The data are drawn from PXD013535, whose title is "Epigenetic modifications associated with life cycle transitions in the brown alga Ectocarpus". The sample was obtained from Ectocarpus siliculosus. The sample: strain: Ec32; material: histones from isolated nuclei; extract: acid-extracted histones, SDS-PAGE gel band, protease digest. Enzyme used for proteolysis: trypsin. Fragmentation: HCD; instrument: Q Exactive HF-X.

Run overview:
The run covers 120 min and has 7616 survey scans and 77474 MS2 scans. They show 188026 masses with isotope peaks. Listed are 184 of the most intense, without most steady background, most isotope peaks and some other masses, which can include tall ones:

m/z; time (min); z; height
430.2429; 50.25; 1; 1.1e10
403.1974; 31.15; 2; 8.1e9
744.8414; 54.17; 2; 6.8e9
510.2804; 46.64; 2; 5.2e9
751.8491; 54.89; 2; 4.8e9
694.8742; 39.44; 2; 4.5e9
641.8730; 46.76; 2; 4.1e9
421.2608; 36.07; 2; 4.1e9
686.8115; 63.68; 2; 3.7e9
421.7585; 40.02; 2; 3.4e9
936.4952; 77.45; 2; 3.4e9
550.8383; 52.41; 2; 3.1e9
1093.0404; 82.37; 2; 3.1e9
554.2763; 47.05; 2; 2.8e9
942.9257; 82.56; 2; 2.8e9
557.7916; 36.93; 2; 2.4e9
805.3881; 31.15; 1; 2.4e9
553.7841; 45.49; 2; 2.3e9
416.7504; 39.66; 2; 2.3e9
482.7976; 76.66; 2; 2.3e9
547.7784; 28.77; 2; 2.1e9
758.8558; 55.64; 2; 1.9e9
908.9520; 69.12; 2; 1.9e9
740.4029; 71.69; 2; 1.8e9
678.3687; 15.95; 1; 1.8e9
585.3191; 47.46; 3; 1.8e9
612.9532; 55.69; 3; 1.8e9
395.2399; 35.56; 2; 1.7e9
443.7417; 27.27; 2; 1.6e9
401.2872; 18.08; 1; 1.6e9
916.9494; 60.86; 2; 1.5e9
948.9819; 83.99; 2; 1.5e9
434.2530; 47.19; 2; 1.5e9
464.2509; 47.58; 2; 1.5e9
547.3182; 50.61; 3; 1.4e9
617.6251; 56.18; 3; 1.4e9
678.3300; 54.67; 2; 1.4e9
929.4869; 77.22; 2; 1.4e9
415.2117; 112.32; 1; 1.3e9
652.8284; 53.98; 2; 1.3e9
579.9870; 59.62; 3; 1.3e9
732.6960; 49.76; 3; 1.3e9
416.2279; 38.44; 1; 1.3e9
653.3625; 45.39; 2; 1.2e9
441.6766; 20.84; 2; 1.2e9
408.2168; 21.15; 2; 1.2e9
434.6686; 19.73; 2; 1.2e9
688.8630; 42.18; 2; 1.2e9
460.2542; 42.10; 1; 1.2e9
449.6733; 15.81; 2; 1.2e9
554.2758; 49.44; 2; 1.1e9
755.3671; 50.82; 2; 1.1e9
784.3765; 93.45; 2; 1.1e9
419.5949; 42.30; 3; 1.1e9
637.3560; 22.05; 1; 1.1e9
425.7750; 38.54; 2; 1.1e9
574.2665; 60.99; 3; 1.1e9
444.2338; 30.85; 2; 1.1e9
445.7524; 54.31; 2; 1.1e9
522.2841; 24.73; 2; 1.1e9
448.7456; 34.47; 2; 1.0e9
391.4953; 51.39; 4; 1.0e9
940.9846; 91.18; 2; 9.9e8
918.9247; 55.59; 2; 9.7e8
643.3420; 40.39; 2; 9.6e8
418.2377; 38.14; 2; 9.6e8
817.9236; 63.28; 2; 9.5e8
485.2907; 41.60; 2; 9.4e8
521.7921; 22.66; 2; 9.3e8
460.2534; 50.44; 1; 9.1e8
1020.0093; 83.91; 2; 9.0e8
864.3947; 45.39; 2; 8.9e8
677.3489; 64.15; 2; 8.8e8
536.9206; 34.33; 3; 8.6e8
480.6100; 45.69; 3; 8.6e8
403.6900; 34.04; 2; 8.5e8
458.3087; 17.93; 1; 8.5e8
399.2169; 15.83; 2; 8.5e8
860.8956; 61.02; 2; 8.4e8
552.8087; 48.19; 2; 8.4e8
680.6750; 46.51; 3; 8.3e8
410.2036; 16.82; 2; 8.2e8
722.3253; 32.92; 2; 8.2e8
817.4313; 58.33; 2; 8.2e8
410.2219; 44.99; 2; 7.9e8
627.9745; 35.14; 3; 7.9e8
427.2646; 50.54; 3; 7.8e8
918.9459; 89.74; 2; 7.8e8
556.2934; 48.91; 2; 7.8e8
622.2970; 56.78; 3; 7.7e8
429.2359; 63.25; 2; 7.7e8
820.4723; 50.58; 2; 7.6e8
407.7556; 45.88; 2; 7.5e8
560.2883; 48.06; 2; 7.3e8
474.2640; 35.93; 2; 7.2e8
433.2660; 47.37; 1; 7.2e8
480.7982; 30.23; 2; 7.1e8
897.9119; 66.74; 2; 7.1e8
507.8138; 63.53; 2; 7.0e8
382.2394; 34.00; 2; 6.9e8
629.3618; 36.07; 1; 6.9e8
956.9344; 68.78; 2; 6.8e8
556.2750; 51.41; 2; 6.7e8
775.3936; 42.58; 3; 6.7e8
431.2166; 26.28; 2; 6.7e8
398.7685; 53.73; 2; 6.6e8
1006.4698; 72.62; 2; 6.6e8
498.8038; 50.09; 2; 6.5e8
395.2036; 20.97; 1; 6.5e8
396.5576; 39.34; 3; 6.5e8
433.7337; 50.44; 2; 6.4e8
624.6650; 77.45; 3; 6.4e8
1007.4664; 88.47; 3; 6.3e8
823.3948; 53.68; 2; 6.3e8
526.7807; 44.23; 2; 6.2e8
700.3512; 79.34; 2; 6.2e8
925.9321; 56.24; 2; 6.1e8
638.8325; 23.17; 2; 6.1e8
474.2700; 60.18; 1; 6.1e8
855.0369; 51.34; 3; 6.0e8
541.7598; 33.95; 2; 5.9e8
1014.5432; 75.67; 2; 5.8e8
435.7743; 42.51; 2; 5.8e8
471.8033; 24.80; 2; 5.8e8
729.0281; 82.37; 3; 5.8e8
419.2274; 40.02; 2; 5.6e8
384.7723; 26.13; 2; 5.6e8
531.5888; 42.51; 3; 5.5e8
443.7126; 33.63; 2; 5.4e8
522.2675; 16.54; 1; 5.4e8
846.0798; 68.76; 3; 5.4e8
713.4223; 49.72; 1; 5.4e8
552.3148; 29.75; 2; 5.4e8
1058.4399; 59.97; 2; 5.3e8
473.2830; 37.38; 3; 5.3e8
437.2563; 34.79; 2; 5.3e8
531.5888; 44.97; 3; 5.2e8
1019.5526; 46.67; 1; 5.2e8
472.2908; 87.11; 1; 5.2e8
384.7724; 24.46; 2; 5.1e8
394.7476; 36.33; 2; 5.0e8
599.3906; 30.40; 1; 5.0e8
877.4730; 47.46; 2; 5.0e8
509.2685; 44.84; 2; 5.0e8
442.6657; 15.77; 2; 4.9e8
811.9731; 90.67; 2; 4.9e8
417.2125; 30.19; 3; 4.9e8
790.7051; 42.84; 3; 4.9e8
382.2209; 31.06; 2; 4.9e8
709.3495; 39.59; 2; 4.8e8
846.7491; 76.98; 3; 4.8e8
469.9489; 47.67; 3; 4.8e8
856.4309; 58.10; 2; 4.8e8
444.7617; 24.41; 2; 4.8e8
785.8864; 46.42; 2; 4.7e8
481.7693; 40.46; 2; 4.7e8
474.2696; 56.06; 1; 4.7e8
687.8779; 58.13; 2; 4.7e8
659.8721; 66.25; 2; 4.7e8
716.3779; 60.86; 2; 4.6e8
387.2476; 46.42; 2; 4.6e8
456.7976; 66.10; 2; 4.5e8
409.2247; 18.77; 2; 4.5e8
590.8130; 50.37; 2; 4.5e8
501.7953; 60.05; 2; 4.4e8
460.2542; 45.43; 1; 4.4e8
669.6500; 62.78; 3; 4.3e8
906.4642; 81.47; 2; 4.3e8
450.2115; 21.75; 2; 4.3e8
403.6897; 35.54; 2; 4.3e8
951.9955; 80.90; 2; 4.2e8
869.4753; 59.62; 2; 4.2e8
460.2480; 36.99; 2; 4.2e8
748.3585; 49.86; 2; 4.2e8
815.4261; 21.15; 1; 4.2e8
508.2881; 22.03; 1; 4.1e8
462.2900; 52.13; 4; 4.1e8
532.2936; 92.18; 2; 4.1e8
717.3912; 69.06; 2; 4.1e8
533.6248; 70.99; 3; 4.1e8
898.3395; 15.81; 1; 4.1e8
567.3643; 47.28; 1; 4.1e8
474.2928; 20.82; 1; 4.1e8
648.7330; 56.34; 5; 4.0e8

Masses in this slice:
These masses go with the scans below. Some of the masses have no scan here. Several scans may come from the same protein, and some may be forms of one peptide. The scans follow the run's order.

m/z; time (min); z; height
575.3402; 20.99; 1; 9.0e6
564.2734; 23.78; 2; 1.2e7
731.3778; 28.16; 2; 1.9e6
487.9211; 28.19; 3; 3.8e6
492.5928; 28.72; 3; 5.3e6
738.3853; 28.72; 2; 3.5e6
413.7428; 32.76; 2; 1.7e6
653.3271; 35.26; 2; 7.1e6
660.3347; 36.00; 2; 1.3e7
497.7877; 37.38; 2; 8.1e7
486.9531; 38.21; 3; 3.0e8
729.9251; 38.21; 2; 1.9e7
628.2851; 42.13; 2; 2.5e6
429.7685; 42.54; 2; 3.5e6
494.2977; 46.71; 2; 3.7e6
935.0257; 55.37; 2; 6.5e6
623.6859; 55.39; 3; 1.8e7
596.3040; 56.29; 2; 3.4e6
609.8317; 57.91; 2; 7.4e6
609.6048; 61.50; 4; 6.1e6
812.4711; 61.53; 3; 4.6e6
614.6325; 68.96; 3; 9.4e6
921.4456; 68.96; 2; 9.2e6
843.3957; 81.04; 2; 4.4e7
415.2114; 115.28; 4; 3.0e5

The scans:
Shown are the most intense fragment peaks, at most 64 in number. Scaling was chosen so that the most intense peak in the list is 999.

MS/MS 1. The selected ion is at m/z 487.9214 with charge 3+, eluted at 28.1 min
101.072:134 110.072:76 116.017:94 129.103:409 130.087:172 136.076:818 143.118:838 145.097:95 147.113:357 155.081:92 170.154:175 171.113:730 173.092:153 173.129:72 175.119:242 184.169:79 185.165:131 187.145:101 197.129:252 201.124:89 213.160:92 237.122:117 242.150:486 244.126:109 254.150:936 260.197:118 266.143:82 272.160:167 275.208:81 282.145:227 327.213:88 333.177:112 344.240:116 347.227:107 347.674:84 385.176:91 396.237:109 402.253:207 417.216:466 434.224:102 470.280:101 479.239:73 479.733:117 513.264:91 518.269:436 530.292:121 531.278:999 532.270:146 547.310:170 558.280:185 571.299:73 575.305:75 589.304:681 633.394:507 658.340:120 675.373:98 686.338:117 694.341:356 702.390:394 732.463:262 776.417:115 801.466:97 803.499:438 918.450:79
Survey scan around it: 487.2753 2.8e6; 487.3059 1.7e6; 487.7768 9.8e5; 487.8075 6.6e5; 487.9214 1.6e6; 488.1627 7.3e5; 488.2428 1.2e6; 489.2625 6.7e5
Labelled peaks:
  101.072 imm. Q
  129.103 y1-H2O
  130.087 y1-NH3
  147.113 y1
  244.126 b4^2+
  260.197 y2
  327.213 b3
  347.227 y3
  547.310 y5
  558.280 b5
  658.340 y6-NH3
  675.373 y6
  686.338 b6
  776.417 y7
Peptide matches: {"RGLC(+57.02)AQTQAESLK": 0.90}
Source protein: 40S ribosomal protein S3 (Esi_0073_0071, D7G6B0)
Probably co-isolated: ATVLATGGAGR [z=2] - b2 173.092, y1 175.119, b3 272.160, y6 518.269, y7 589.304, y8 702.390

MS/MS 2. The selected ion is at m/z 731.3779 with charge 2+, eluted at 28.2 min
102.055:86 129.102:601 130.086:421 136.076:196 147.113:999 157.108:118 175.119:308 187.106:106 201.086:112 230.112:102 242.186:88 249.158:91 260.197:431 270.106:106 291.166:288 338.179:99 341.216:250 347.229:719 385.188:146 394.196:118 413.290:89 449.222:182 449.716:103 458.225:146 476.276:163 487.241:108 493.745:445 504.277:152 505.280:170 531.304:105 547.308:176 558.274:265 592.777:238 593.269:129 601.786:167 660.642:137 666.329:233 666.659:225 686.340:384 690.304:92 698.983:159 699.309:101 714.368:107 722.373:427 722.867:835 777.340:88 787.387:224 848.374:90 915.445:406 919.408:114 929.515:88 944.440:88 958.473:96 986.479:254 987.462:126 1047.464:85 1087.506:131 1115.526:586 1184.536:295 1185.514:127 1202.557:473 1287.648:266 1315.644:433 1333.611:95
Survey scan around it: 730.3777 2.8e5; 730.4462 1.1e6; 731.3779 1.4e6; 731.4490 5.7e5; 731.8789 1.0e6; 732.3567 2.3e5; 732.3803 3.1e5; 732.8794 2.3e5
The same neutral mass as scan 1, in a different charge state and at about the same time. Recurring here: that scan's b6, y1, y2, y3 and y5.
Labelled peaks:
  102.055 imm. E
  129.102 y1-H2O
  130.086 y1-NH3
  147.113 y1
  201.086 int. AE
  230.112 int. QT
  242.186 y2-H2O
  260.197 y2
  347.229 y3
  385.188 b7-H2O^2+
  394.196 b7^2+
  449.222 b8-H2O^2+
  449.716 b8-NH3^2+
  458.225 b8^2+
  476.276 y4
  487.241 b4
  493.745 b9^2+
  547.308 y5
  592.777 b11-H2O^2+
  593.269 b11-NH3^2+
  601.786 b11^2+
  686.340 b6
  722.373 parent-H2O^2+
  722.867 parent-NH3^2+
  787.387 b7
  915.445 b8
  958.473 y9-NH3
  986.479 b9
  1115.526 b10
  1184.536 b11-H2O
  1202.557 b11
  1287.648 y12-H2O
  1315.644 b12
Peptide matches: {"RGLC(+57.02)AQTQAESLK": 0.99}
Source protein: 40S ribosomal protein S3 (Esi_0073_0071, D7G6B0)

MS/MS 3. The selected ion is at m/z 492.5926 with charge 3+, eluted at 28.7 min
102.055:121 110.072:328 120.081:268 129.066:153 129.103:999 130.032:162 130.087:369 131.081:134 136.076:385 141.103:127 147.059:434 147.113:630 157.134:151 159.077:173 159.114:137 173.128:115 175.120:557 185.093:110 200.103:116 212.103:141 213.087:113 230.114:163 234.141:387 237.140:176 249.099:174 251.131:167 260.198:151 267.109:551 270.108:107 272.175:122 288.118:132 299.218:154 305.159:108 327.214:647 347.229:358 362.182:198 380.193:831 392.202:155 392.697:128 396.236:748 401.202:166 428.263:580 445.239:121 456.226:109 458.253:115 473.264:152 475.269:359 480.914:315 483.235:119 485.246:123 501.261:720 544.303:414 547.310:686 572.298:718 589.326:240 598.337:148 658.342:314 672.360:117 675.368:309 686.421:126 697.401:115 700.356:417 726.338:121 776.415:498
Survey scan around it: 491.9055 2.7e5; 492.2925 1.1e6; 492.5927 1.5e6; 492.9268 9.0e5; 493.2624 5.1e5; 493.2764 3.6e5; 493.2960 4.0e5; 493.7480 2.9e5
Compared with scan 1, this peptide measures about 14.01 Da heavier. The peaks in common include scan 1's b3, y1, y2, y3, y5, y6 and y7. Shifted by that mass, divided by the ion's charge: that scan's b4^2+ to 251.131, b5 to 572.298, b6 to 700.356.
Labelled peaks:
  102.055 imm. E
  129.103 y1-H2O
  130.087 y1-NH3
  147.113 y1
  200.103 int. AQ
  212.103 int. QT-H2O
  230.114 int. QT
  251.131 b4^2+
  260.198 y2
  270.108 int. AES-H2O
  288.118 int. AES
  299.218 a3
  327.214 b3
  347.229 y3
  392.202 b7-H2O^2+
  401.202 b7^2+
  456.226 b8-H2O^2+
  473.264 a4
  501.261 b4
  544.303 a5
  547.310 y5
  572.298 b5
  658.342 y6-NH3
  672.360 a6
  675.368 y6
  700.356 b6
  776.415 y7
Peptide matches: {"RGLC(+71.04)AQTQAESLK": 0.90}
Source protein: 40S ribosomal protein S3 (Esi_0073_0071, D7G6B0)

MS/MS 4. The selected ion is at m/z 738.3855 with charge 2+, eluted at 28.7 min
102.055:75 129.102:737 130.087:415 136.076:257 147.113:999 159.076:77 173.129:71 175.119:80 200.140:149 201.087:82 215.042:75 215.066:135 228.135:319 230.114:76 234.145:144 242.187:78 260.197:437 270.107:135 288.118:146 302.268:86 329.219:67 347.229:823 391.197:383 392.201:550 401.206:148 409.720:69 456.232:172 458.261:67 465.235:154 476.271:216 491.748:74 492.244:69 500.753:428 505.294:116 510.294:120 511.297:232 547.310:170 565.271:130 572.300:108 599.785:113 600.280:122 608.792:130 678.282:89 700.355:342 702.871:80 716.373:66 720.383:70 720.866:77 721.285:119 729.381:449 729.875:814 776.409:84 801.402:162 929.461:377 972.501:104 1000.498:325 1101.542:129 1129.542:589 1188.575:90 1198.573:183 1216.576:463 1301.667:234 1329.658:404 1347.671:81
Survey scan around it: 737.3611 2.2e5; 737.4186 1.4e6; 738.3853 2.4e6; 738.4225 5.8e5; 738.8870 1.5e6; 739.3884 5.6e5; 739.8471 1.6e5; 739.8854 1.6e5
The same neutral mass as scan 3, at another charge and at about the same time. The peaks in common include scan 3's b5, b6, b7^2+, y1, y2, y3, y5 and y7.
Labelled peaks:
  102.055 imm. E
  129.102 y1-H2O
  130.087 y1-NH3
  147.113 y1
  201.087 int. AE
  230.114 int. QT
  242.187 y2-H2O
  260.197 y2
  270.107 int. AES-H2O
  288.118 int. AES
  329.219 y3-H2O
  347.229 y3
  392.201 b7-H2O^2+
  401.206 b7^2+
  456.232 b8-H2O^2+
  458.261 y4-H2O
  465.235 b8^2+
  476.271 y4
  491.748 b9-H2O^2+
  492.244 b9-NH3^2+
  500.753 b9^2+
  547.310 y5
  565.271 b10^2+
  572.300 b5
  599.785 b11-H2O^2+
  600.280 b11-NH3^2+
  608.792 b11^2+
  700.355 b6
  729.381 parent-H2O^2+
  729.875 parent-NH3^2+
  776.409 y7
  801.402 b7
  929.461 b8
  972.501 a9
  1000.498 b9
  1101.542 a10
  1129.542 b10
  1188.575 a11
  1198.573 b11-H2O
  1216.576 b11
  1301.667 a12
  1329.658 b12
Peptide matches: {"RGLC(+71.04)AQTQAESLK": 0.70, "other": 0.30}
Source protein: 40S ribosomal protein S3 (Esi_0073_0071, D7G6B0), if the peptide is right

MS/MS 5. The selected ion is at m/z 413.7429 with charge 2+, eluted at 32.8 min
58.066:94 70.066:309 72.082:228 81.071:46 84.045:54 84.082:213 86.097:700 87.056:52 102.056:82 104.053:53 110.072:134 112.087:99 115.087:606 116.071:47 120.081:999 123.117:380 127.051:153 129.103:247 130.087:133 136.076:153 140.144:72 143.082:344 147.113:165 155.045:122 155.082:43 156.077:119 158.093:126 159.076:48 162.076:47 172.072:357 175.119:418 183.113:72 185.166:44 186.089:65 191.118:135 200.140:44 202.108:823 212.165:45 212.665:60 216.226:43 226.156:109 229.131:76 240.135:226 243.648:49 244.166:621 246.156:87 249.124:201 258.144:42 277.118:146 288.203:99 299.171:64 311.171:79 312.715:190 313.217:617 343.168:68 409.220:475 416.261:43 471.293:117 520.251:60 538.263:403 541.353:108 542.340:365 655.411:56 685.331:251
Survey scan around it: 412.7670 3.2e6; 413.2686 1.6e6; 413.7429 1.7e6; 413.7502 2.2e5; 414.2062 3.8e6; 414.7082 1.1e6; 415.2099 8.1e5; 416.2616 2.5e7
Labelled peaks:
  70.066 imm. P
  84.082 imm. K-NH3
  86.097 imm. L/I
  87.056 imm. N
  129.103 y1-H2O
  130.087 y1-NH3
  147.113 y1
  155.045 b2-NH3
  172.072 b2
  226.156 y2-H2O
  244.166 y2
  299.171 int. NIA
  471.293 y4
  655.411 y6
Peptide matches: {"GNIANLPK": 0.98}
Source protein: Uncharacterized protein (Esi_0042_0127, D7G0T4)

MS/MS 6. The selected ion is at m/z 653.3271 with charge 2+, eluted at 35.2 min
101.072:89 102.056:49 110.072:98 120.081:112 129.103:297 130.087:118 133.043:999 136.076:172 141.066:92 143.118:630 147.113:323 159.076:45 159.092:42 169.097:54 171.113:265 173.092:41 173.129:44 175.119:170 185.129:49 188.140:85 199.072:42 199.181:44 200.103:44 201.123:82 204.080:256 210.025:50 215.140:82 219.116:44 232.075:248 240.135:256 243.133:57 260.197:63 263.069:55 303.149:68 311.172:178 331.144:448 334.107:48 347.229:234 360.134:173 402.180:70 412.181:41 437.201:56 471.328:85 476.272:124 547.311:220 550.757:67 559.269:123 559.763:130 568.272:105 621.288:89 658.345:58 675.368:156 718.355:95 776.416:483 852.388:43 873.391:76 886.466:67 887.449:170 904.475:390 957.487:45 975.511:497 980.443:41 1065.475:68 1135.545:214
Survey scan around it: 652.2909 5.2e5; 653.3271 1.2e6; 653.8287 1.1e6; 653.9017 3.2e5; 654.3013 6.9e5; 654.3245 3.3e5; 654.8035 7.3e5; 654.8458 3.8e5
Relative to scan 2, this peptide measures about 156.10 Da lighter. Recurring here: that scan's y1, y2, y3, y4 and y5. Moved by the same mass: scan 2's b4 to 331.144 (b3 here).
Labelled peaks:
  101.072 imm. Q
  102.056 imm. E
  129.103 y1-H2O
  130.087 y1-NH3
  133.043 imm. C(cam)
  143.118 a2
  147.113 y1
  171.113 b2
  173.129 int. SL-CO
  200.103 int. AQ
  201.123 int. SL
  204.080 int. C(+57.02)A-CO
  232.075 int. C(+57.02)A
  260.197 y2
  303.149 a3
  331.144 b3
  347.229 y3
  360.134 int. C(+57.02)AQ
  402.180 b4
  476.272 y4
  547.311 y5
  559.269 y10-H2O^2+
  559.763 y10-NH3^2+
  568.272 y10^2+
  658.345 y6-NH3
  675.368 y6
  776.416 y7
  886.466 y8-H2O
  887.449 y8-NH3
  904.475 y8
  975.511 y9
  1135.545 y10
Peptide matches: {"GLC(+57.02)AQTQAESLK": 0.99}
Source protein: 40S ribosomal protein S3 (Esi_0073_0071, D7G6B0)

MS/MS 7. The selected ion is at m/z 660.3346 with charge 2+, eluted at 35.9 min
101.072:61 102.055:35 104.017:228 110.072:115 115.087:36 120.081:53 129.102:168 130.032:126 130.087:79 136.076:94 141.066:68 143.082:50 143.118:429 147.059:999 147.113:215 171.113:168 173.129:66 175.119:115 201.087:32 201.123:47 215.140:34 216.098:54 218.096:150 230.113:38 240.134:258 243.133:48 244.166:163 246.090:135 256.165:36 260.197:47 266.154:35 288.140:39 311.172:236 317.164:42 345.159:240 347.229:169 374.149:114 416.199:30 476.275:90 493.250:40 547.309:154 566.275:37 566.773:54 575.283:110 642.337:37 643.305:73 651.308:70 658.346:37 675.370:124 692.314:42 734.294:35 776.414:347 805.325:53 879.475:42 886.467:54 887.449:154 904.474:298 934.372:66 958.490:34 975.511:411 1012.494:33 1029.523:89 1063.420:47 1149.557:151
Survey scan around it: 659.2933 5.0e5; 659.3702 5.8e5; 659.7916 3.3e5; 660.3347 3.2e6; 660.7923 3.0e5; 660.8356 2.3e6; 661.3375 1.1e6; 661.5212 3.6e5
Against scan 6, the neutral mass is about 14.02 Da heavier. The peaks in common include that scan's y2, y3, y4, y5, y6, y7, y8 and y9. Moved by the same mass, divided by the ion's charge: that scan's b3 to 345.159, b4 to 416.199, y10 to 1149.557, y10^2+ to 575.283.
Labelled peaks:
  101.072 imm. Q
  102.055 imm. E
  129.102 y1-H2O
  130.087 y1-NH3
  143.118 a2
  147.113 y1
  171.113 b2
  173.129 int. SL-CO
  201.087 int. AE
  201.123 int. SL
  218.096 int. C(+71.04)A-CO
  230.113 int. QT
  246.090 int. C(+71.04)A
  260.197 y2
  288.140 int. LC(+71.04)
  317.164 a3
  345.159 b3
  347.229 y3
  374.149 int. C(+71.04)AQ
  416.199 b4
  476.275 y4
  547.309 y5
  566.275 y10-H2O^2+
  566.773 y10-NH3^2+
  575.283 y10^2+
  658.346 y6-NH3
  675.370 y6
  776.414 y7
  886.467 y8-H2O
  887.449 y8-NH3
  904.474 y8
  958.490 y9-NH3
  975.511 y9
  1149.557 y10
Peptide matches: {"GLC(+71.04)AQTQAESLK": 0.90}
Source protein: 40S ribosomal protein S3 (Esi_0073_0071, D7G6B0)

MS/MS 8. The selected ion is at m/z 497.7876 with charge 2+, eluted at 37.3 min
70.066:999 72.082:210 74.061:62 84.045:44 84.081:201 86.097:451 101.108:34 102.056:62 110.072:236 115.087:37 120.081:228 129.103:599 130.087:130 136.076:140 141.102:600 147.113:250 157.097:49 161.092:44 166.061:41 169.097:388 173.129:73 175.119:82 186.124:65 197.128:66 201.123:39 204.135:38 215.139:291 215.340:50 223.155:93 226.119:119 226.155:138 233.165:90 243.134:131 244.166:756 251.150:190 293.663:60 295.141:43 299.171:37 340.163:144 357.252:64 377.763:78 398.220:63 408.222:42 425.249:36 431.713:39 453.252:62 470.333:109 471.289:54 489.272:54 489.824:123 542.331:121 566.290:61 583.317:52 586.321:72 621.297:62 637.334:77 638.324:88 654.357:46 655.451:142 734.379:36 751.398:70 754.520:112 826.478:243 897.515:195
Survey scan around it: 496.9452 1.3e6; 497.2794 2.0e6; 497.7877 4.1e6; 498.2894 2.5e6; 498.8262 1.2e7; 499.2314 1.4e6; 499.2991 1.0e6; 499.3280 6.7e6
Compared with scan 5, this peptide measures about 168.09 Da heavier. Recurring here: scan 5's y1, y2 and y4. Shifted by that mass: scan 5's b2 to 340.163 (b4 here).
Labelled peaks:
  70.066 imm. P
  84.081 imm. K-NH3
  86.097 imm. L/I
  101.108 imm. K
  129.103 y1-H2O
  130.087 y1-NH3
  141.102 a2
  147.113 y1
  169.097 b2
  226.119 b3
  226.155 y2-H2O
  244.166 y2
  299.171 int. NIA
  340.163 b4
  357.252 y3
  425.249 a5
  453.252 b5
  471.289 y4
  489.272 parent-NH3^2+
  542.331 y5
  621.297 b7-NH3
  638.324 b7
  734.379 b8-NH3
  826.478 y8
  897.515 y9
Peptide matches: {"PAGNIANLPK": 0.99}
Source protein: Uncharacterized protein (Esi_0042_0127, D7G0T4)

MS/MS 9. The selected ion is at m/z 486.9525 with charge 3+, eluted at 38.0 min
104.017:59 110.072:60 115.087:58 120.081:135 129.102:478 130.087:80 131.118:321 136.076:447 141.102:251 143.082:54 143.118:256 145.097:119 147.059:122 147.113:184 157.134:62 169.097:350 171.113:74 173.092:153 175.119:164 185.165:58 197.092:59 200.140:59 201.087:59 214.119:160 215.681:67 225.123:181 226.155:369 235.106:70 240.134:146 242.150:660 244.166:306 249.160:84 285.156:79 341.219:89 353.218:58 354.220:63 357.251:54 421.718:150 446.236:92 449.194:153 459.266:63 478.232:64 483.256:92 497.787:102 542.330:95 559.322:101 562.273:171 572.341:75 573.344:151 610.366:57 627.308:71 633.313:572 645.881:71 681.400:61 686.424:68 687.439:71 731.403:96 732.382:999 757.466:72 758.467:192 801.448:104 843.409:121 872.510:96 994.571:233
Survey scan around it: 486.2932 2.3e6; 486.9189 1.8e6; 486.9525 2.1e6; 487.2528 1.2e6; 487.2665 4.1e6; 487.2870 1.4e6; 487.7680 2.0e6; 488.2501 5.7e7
Relative to scan 8, this peptide measures about 464.28 Da heavier. Shared peaks include that scan's b2, y1, y2, y3 and y5.
Labelled peaks:
  129.102 y1-H2O
  130.087 y1-NH3
  141.102 a2
  147.113 y1
  169.097 b2
  226.155 y2-H2O
  240.134 b3
  244.166 y2
  285.156 int. GNI
  357.251 y3
  459.266 b10^2+
  497.787 y10^2+
  542.330 y5
  610.366 y12^2+
  645.881 y13^2+
  681.400 y14^2+
  994.571 y10
Peptide matches: {"PAAPKPAGNIANLPK": 0.99}
Source protein: Uncharacterized protein (Esi_0042_0127, D7G0T4)

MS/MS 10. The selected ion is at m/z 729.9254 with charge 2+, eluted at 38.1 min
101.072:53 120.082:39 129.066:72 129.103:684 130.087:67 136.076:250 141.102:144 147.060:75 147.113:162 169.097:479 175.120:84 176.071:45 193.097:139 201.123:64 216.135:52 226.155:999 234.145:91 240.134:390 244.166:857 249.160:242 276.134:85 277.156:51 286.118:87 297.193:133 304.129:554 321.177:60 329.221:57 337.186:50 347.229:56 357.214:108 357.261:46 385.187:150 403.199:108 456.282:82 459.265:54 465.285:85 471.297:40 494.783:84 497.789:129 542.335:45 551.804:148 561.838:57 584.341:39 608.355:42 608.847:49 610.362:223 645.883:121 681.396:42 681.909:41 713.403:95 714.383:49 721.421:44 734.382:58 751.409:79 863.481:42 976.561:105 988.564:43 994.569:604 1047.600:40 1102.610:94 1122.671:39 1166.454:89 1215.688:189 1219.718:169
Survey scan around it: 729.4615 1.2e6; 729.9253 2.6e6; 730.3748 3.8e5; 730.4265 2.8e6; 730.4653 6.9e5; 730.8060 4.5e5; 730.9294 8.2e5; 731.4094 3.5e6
The same neutral mass as scan 9, in a different charge state and at about the same time. Recurring here: that scan's y1, y2, y5, y10, y10^2+, y12^2+, y13^2+ and y14^2+.
Labelled peaks:
  101.072 int. AG-CO
  129.066 int. AG
  129.103 y1-H2O
  130.087 y1-NH3
  141.102 a2
  147.113 y1
  169.097 b2
  226.155 y2-H2O
  240.134 b3
  244.166 y2
  297.193 int. APK
  337.186 b4
  459.265 b10^2+
  465.285 b5
  471.297 y4
  494.783 b11^2+
  497.789 y10^2+
  542.335 y5
  551.804 b12^2+
  561.838 y11^2+
  608.355 b13^2+
  610.362 y12^2+
  645.883 y13^2+
  681.396 y14^2+
  721.421 parent-NH3^2+
  988.564 b11
  994.569 y10
  1102.610 b12
  1122.671 y11
  1215.688 b13
  1219.718 y12
Peptide matches: {"PAAPKPAGNIANLPK": 0.99}
Source protein: Uncharacterized protein (Esi_0042_0127, D7G0T4)

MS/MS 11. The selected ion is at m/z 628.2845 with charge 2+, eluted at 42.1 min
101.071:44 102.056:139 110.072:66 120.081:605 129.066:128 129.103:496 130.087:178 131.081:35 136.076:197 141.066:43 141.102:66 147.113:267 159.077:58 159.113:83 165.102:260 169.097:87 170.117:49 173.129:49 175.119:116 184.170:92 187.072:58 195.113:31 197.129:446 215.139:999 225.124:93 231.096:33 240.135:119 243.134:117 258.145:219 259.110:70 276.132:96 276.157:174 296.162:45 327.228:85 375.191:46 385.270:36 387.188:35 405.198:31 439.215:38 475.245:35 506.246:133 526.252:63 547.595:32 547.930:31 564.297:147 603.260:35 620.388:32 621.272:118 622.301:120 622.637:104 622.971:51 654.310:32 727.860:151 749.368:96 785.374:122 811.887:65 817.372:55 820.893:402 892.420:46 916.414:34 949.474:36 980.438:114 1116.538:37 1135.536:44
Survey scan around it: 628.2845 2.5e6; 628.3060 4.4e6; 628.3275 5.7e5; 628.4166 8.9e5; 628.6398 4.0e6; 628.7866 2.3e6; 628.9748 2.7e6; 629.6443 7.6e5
Labelled peaks:
  101.071 imm. Q
  102.056 imm. E
  120.081 imm. F
  129.103 y1-H2O
  130.087 y1-NH3
  136.076 imm. Y
  147.113 y1
  258.145 y2-H2O
  259.110 b2-NH3
  276.132 b2
  276.157 y2
  439.215 y3
  526.252 y4
  654.310 y5
  817.372 y6
  980.438 y7
Peptide matches: {"FQYYQSYEK": 0.99}
Source protein: SGT1 homologue (SGT1-like, D8LF07)
Probably co-isolated: EIADSFRDTVKDTEEK [z=3] - b2 243.134, y3 405.198, y4 506.246, y5 621.272, y6 749.368

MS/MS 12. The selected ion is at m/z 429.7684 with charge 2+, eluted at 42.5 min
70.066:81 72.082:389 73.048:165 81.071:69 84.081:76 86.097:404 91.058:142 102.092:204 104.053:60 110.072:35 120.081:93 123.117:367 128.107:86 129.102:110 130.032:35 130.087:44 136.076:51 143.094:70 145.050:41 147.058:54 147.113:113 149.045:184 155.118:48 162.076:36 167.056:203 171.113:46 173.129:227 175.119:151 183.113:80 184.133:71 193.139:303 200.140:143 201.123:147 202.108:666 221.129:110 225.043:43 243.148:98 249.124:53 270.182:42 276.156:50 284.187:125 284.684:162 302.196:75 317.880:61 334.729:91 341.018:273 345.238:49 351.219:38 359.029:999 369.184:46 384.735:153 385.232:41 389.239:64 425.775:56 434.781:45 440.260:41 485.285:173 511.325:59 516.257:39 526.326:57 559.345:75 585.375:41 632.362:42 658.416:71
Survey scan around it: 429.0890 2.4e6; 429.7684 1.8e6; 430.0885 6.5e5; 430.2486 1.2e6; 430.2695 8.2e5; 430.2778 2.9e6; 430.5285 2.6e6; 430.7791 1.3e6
Labelled peaks:
  72.082 imm. V
  84.081 imm. K-NH3
  86.097 imm. L/I
  129.102 y1-H2O
  130.087 y1-NH3
  147.113 y1
  173.129 a2
  183.113 b2-H2O
  201.123 b2
  270.182 int. VAV
  276.156 y2
  389.239 y3
  559.345 y5
  658.416 y6
Peptide matches: {"VTVAVLEK": 0.99}
Source protein: SGT1 homologue (SGT1-like, D8LF07)

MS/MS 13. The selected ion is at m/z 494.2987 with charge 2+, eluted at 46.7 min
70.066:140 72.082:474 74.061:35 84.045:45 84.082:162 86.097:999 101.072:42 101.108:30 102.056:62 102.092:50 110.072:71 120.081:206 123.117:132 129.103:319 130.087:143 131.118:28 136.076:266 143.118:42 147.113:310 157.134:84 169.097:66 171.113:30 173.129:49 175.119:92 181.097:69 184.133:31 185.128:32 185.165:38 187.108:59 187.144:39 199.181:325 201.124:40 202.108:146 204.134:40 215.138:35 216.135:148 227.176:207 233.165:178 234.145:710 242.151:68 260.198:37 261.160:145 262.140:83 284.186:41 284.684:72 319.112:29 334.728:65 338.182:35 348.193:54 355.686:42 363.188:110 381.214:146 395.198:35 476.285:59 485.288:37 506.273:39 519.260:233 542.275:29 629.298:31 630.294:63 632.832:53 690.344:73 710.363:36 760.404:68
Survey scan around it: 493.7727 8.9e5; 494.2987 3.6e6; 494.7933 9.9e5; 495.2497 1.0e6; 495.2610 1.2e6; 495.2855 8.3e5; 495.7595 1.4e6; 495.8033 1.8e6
Labelled peaks: no assignments
Peptide matches: none found

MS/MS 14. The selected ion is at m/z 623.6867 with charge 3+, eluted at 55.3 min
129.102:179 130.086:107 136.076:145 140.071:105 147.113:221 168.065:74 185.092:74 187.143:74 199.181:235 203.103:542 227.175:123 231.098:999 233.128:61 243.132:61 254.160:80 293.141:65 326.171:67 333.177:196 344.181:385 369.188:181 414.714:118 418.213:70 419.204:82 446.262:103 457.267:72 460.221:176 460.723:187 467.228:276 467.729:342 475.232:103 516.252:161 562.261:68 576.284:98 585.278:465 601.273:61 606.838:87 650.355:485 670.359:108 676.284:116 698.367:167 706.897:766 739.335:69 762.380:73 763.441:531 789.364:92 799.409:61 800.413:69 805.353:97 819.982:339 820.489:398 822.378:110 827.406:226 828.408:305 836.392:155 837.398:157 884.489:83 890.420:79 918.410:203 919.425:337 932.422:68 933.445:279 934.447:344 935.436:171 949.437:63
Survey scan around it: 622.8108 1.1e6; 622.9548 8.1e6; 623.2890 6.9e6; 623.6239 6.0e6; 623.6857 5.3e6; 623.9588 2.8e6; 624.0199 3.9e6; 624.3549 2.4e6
Labelled peaks:
  129.102 y1-H2O
  130.086 y1-NH3
  147.113 y1
  199.181 int. II-CO
  203.103 a2
  227.175 int. II
  231.098 b2
  243.132 int. EI
  254.160 int. RP
  326.171 b3-H2O
  333.177 y3
  344.181 b3
  446.262 y4
  457.267 b4
  606.838 y11^2+
  650.355 y12^2+
  706.897 y13^2+
  763.441 y14^2+
  819.982 y15^2+
  820.489 y15^2+ isotope
  884.489 y8
Peptide matches: {"TEIIISATRPQNVLGEK": 0.99}
Source protein: 40S ribosomal protein S3 (Esi_0073_0071, D7G6B0)

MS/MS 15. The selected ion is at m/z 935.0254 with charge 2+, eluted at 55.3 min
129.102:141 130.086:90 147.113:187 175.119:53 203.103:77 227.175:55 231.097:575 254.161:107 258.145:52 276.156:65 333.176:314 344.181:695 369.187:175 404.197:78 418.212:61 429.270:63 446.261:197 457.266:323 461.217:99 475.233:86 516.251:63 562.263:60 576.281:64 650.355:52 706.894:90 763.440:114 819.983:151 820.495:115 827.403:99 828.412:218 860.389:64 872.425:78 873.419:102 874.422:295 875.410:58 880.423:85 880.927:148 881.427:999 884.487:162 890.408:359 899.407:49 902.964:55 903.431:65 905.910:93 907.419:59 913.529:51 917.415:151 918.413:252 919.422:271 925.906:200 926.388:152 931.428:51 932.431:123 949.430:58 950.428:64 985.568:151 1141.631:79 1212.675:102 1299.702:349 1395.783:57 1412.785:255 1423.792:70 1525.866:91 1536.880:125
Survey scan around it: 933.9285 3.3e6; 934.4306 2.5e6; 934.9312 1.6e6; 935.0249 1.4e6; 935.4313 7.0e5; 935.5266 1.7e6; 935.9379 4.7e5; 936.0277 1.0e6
The same neutral mass as scan 14, in a different charge state and at about the same time. Shared peaks include scan 14's y1, y3, y4, y8, y12^2+, y13^2+, y14^2+ and y15^2+.
Labelled peaks:
  129.102 y1-H2O
  130.086 y1-NH3
  147.113 y1
  203.103 a2
  227.175 int. II
  231.097 b2
  254.161 int. RP
  258.145 y2-H2O
  276.156 y2
  333.176 y3
  344.181 b3
  429.270 a4
  446.261 y4
  457.266 b4
  650.355 y12^2+
  706.894 y13^2+
  763.440 y14^2+
  819.983 y15^2+
  884.487 y8
  985.568 b9
  1141.631 y10
  1212.675 y11
  1299.702 y12
  1412.785 y13
  1423.792 b13
  1525.866 y14
  1536.880 b14
Peptide matches: {"TEIIISATRPQNVLGEK": 0.99}
Source protein: 40S ribosomal protein S3 (Esi_0073_0071, D7G6B0)

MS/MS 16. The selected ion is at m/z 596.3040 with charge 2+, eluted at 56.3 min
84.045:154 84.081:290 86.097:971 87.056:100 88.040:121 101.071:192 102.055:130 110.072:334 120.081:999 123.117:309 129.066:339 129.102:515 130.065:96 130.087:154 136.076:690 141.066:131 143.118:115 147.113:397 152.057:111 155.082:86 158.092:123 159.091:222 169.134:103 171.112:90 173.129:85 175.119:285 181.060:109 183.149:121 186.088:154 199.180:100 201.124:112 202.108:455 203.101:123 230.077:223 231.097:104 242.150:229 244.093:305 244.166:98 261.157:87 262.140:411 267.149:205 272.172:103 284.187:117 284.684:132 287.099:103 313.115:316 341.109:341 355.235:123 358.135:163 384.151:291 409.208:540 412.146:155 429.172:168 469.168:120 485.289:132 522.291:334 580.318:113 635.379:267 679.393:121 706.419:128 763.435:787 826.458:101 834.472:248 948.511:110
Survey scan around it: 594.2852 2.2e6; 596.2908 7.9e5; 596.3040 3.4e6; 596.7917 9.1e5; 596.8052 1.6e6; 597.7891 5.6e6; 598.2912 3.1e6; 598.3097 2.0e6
Labelled peaks:
  84.081 imm. K-NH3
  86.097 imm. L/I
  87.056 imm. N
  88.040 imm. D
  101.071 a2
  120.081 imm. F
  129.066 b2
  129.102 y1-H2O
  130.087 y1-NH3
  147.113 y1
  158.092 int. NA-CO
  186.088 int. NA
  230.077 int. DN
  242.150 int. GAL
  244.093 b3
  262.140 y2
  287.099 int. GDN
  341.109 b4-NH3
  355.235 int. GALL
  358.135 b4
  409.208 y3
  412.146 b5-NH3
  429.172 b5
  469.168 b6-NH3
  522.291 y4
  635.379 y5
  706.419 y6
  763.435 y7
  834.472 y8
  948.511 y9
Peptide matches: {"AGDNAGALLFDK": 0.99}
Source protein: SGT1 homologue (SGT1-like, D8LF07)

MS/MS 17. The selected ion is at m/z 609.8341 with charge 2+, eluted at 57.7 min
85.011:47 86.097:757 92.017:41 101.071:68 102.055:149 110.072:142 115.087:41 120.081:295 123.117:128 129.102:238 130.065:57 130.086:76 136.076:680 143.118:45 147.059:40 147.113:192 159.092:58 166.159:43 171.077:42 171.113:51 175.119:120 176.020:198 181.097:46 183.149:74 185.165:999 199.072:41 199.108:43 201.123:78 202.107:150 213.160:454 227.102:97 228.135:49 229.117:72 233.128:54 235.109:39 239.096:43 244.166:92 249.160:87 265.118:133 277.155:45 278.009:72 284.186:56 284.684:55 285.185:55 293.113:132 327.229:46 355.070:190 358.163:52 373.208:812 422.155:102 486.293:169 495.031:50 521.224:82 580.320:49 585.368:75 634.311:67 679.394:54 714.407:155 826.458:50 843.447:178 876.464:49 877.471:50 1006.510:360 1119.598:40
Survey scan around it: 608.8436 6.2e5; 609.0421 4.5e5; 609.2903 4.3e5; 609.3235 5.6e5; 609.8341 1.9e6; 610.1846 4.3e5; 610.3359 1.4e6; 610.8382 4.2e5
Labelled peaks:
  86.097 imm. L/I
  102.055 imm. E
  129.102 y1-H2O
  130.086 y1-NH3
  136.076 imm. Y
  147.113 y1
  185.165 a2
  199.108 int. PE-CO
  201.123 int. EV-CO
  213.160 b2
  227.102 int. PE
  229.117 int. EV
  249.160 int. LY-CO
  265.118 int. YE-CO
  277.155 int. LY
  293.113 int. YE
  358.163 int. EEV
  373.208 y3
  422.155 int. YEE
  486.293 y4
  521.224 int. YEEV
  634.311 b5
  714.407 y6
  843.447 y7
  1006.510 y8
  1119.598 y9
Peptide matches: {"VLYEEVLPEK": 0.99}
Source protein: SGT1 homologue (SGT1-like, D8LF07)

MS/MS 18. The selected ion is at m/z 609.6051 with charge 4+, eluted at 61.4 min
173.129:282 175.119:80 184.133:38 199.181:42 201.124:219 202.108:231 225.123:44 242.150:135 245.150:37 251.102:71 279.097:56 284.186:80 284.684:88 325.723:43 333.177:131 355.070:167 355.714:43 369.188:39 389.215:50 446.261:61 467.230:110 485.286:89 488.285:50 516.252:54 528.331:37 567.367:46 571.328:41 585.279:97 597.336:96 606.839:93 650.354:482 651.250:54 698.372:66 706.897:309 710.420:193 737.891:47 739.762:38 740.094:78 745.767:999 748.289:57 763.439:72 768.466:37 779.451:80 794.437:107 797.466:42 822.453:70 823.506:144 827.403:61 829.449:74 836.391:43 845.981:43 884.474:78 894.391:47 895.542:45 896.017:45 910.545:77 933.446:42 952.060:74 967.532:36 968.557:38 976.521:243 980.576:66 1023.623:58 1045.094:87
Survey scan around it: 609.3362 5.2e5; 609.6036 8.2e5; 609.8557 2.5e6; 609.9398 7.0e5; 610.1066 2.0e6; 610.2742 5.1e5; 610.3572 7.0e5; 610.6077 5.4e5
Compared with scan 14, this peptide measures about 566.35 Da heavier. The peaks in common include that scan's y3, y4, y8, y11^2+, y12^2+, y13^2+ and y14^2+. Moved by the same mass: that scan's b3 to 910.545 (b8 here), b4 to 1023.623 (b9 here).
Labelled peaks:
  173.129 a2
  201.124 b2
  284.186 b5^2+
  333.177 y3
  446.261 y4
  567.367 b5
  571.328 y10^2+
  597.336 int. PLRTE
  606.839 y11^2+
  650.354 y12^2+
  706.897 y13^2+
  710.420 int. PLRTEI
  745.767 y20^3+
  763.439 y14^2+
  779.451 y21^3+
  884.474 y8
  910.545 b8
  1023.623 b9
Peptide matches: {"VTPLRTEIIISATRPQNVLGEK": 0.99}
Source protein: 40S ribosomal protein S3 (Esi_0073_0071, D7G6B0)

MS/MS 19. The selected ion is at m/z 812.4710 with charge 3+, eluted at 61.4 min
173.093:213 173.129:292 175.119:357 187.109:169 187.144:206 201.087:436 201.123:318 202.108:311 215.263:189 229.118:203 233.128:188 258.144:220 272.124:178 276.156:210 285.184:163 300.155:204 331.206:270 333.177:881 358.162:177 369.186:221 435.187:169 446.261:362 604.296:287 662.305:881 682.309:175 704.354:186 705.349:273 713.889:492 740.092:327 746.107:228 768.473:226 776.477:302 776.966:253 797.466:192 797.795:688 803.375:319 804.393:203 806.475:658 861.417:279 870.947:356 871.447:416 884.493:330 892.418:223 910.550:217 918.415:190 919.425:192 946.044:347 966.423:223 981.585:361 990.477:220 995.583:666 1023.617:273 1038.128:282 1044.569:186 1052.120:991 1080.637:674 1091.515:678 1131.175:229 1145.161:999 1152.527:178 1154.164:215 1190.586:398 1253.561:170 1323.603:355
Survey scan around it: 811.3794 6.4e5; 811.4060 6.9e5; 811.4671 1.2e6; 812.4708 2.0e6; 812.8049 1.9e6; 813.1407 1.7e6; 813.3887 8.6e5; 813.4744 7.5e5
Same neutral mass as scan 18, in a different charge state and at about the same time. The peaks in common include that scan's b2, b8, b9, y3, y4 and y8.
Labelled peaks:
  173.129 a2
  201.123 b2
  258.144 y2-H2O
  276.156 y2
  300.155 int. LGE
  333.177 y3
  446.261 y4
  776.477 b14^2+
  797.466 b7
  806.475 parent-H2O^3+
  884.493 y8
  910.550 b8
  946.044 b17^2+
  995.583 b18^2+
  1023.617 b9
  1052.120 b19^2+
  1080.637 b20^2+
  1145.161 b21^2+
Peptide matches: {"VTPLRTEIIISATRPQNVLGEK": 0.90}
Source protein: 40S ribosomal protein S3 (Esi_0073_0071, D7G6B0)

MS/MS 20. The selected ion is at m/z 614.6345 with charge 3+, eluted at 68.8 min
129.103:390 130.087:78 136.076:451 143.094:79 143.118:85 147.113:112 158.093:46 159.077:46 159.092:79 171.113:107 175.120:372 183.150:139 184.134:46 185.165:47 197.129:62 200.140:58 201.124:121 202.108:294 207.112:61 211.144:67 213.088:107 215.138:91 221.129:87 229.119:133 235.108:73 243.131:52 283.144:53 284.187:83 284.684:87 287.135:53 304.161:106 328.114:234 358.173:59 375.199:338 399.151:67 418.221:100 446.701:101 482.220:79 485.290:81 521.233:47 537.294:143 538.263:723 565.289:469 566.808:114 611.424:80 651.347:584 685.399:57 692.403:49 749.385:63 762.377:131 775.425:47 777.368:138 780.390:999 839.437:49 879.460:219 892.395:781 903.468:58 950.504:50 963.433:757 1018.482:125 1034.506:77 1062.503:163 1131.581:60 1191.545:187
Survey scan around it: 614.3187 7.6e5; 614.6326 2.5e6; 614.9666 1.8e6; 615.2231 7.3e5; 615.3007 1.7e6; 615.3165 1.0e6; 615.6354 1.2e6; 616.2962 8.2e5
Labelled peaks:
  136.076 imm. Y
  143.118 int. AV-CO
  158.093 y1-NH3
  171.113 int. AV
  175.120 y1
  201.124 int. VE-CO
  207.112 int. YA-CO
  213.088 int. PD
  229.119 int. VE
  235.108 int. YA
  283.144 b4^2+
  287.135 y2-NH3
  304.161 y2
  328.114 int. PDD
  358.173 y3-NH3
  375.199 y3
  399.151 int. PDDA
  418.221 b3
  446.701 b7^2+
  482.220 b8^2+
  521.233 y4-NH3
  537.294 a4
  538.263 y4
  565.289 b4
  651.347 y5
  762.377 y6-H2O
  777.368 b6
  780.390 y6
  879.460 y7
  892.395 b7
  950.504 y8
  963.433 b8
  1034.506 a9
  1062.503 b9
  1191.545 b10
Peptide matches: {"RFNFPDDAVELYAER": 0.99}
Source protein: 40S ribosomal protein S3 (Esi_0073_0071, D7G6B0)

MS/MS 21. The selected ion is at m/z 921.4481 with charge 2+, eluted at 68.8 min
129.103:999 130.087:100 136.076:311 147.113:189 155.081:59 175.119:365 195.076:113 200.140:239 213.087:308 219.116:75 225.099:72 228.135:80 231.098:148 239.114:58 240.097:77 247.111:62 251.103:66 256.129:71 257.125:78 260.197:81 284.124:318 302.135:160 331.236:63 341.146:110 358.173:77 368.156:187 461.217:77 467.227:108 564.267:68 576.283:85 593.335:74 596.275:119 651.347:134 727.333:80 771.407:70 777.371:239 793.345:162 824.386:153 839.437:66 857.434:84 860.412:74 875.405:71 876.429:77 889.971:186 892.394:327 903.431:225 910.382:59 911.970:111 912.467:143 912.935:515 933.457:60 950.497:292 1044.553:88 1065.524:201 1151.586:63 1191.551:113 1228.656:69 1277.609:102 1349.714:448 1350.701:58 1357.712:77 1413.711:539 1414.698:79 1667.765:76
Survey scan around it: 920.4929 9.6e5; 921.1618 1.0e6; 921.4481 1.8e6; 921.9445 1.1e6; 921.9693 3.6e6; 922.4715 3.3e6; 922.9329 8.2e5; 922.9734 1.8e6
Same neutral mass as scan 20, at another charge and at about the same time. Shared peaks include scan 20's b6, b7, b10, y1, y5 and y8.
Labelled peaks:
  136.076 imm. Y
  175.119 y1
  358.173 y3-NH3
  596.275 b10^2+
  651.347 y5
  777.371 b6
  892.394 b7
  912.935 parent-NH3^2+
  933.457 y8-NH3
  950.497 y8
  1065.524 y9
  1191.551 b10
  1277.609 y11
  1667.765 b14
Peptide matches: {"RFNFPDDAVELYAER": 0.90}
Source protein: 40S ribosomal protein S3 (Esi_0073_0071, D7G6B0)

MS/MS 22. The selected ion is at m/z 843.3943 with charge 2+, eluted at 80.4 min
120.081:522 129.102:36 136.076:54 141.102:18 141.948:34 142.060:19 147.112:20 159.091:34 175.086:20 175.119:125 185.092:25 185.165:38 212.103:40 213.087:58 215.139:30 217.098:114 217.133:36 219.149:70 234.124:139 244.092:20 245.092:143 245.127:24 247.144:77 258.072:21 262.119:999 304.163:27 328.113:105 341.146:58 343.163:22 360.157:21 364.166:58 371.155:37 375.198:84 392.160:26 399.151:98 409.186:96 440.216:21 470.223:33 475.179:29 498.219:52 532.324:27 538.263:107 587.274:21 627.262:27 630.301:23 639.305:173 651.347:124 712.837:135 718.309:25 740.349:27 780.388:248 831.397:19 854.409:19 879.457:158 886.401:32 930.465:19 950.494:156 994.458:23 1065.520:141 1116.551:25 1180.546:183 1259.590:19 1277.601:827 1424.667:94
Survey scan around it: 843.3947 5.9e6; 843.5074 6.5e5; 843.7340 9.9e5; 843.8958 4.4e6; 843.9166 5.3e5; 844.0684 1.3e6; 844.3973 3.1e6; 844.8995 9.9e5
Against scan 21, this peptide measures about 156.11 Da lighter. The peaks in common include that scan's y1, y5, y8, y9 and y11.
Labelled peaks:
  120.081 imm. F
  136.076 imm. Y
  175.119 y1
  185.092 int. PD-CO
  213.087 int. PD
  217.133 int. FP-CO
  234.124 a2
  245.092 b2-NH3
  245.127 int. FP
  262.119 b2
  304.163 y2
  328.113 int. PDD
  360.157 int. FPD
  375.198 y3
  392.160 b3-NH3
  399.151 int. PDDA
  409.186 b3
  475.179 int. FPDD
  498.219 int. PDDAV
  538.263 y4
  627.262 int. PDDAVE
  630.301 y11-H2O^2+
  639.305 y11^2+
  651.347 y5
  712.837 y12^2+
  780.388 y6
  879.457 y7
  950.494 y8
  1065.520 y9
  1180.546 y10
  1259.590 y11-H2O
  1277.601 y11
  1424.667 y12
Peptide matches: {"FNFPDDAVELYAER": 0.99}
Source protein: 40S ribosomal protein S3 (Esi_0073_0071, D7G6B0)
Probably co-isolated: VFAPNEVTGASQFWYLMHQM(+15.99)R [z=3] - b2 247.144, y4 587.274, y5 718.309, y6 831.397, y7 994.458

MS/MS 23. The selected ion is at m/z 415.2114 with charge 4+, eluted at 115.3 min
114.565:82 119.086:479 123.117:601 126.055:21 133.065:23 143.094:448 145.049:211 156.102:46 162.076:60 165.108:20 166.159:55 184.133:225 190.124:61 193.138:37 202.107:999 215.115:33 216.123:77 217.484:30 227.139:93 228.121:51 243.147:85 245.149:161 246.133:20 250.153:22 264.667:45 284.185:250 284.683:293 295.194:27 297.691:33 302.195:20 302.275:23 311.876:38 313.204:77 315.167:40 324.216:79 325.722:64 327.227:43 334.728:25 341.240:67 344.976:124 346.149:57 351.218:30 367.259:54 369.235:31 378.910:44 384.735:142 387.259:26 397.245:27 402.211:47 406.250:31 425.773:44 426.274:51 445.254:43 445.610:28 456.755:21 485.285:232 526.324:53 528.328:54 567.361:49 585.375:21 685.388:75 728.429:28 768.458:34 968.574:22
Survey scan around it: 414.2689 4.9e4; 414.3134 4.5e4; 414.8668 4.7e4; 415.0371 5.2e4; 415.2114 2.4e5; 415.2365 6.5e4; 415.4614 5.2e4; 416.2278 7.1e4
Labelled peaks: no assignments
Peptide matches: unidentified

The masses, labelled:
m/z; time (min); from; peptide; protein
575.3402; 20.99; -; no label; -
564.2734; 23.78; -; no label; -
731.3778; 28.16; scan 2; RGLC(+57.02)AQTQAESLK; 40S ribosomal protein S3 (D7G6B0)
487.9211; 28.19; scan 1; RGLC(+57.02)AQTQAESLK; 40S ribosomal protein S3 (D7G6B0)
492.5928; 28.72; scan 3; RGLC(+71.04)AQTQAESLK; 40S ribosomal protein S3 (D7G6B0)
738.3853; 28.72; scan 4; RGLC(+71.04)AQTQAESLK (uncertain); 40S ribosomal protein S3 (D7G6B0), if the peptide is right
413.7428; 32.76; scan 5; GNIANLPK; Uncharacterized protein (D7G0T4)
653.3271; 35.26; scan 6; GLC(+57.02)AQTQAESLK; 40S ribosomal protein S3 (D7G6B0)
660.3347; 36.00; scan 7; GLC(+71.04)AQTQAESLK; 40S ribosomal protein S3 (D7G6B0)
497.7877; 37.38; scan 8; PAGNIANLPK; Uncharacterized protein (D7G0T4)
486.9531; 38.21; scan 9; PAAPKPAGNIANLPK; Uncharacterized protein (D7G0T4)
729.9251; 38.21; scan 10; PAAPKPAGNIANLPK; Uncharacterized protein (D7G0T4)
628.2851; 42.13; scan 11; FQYYQSYEK; SGT1-like
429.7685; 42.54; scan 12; VTVAVLEK; SGT1-like
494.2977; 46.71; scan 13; no label; -
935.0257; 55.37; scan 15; TEIIISATRPQNVLGEK; 40S ribosomal protein S3 (D7G6B0)
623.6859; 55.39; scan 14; TEIIISATRPQNVLGEK; 40S ribosomal protein S3 (D7G6B0)
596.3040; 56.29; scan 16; AGDNAGALLFDK; SGT1-like
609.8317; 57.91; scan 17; VLYEEVLPEK; SGT1-like
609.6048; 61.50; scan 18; VTPLRTEIIISATRPQNVLGEK; 40S ribosomal protein S3 (D7G6B0)
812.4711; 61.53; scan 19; VTPLRTEIIISATRPQNVLGEK; 40S ribosomal protein S3 (D7G6B0)
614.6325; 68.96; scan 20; RFNFPDDAVELYAER; 40S ribosomal protein S3 (D7G6B0)
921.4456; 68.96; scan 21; RFNFPDDAVELYAER; 40S ribosomal protein S3 (D7G6B0)
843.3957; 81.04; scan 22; FNFPDDAVELYAER; 40S ribosomal protein S3 (D7G6B0)
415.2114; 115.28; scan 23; no label; -

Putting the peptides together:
- Scans 1, 2, 3, 6, 7, 14, 15, 18, 19, 20, 21 and 22: 6 peptides of 40S ribosomal protein S3 (Esi_0073_0071, D7G6B0). These scans cover residues 37-58, 72-86 and 90-102 of its 222 residues. Scan 4 may belong here too.
- Scans 5, 8, 9 and 10: 3 peptides of Uncharacterized protein (Esi_0042_0127, D7G0T4). These scans cover residues 270-284 of its 286 residues.
- Scans 11, 12, 16 and 17: 4 peptides of SGT1 homologue (SGT1-like, D8LF07). These scans cover residues 191-207 and 229-250 of its 413 residues.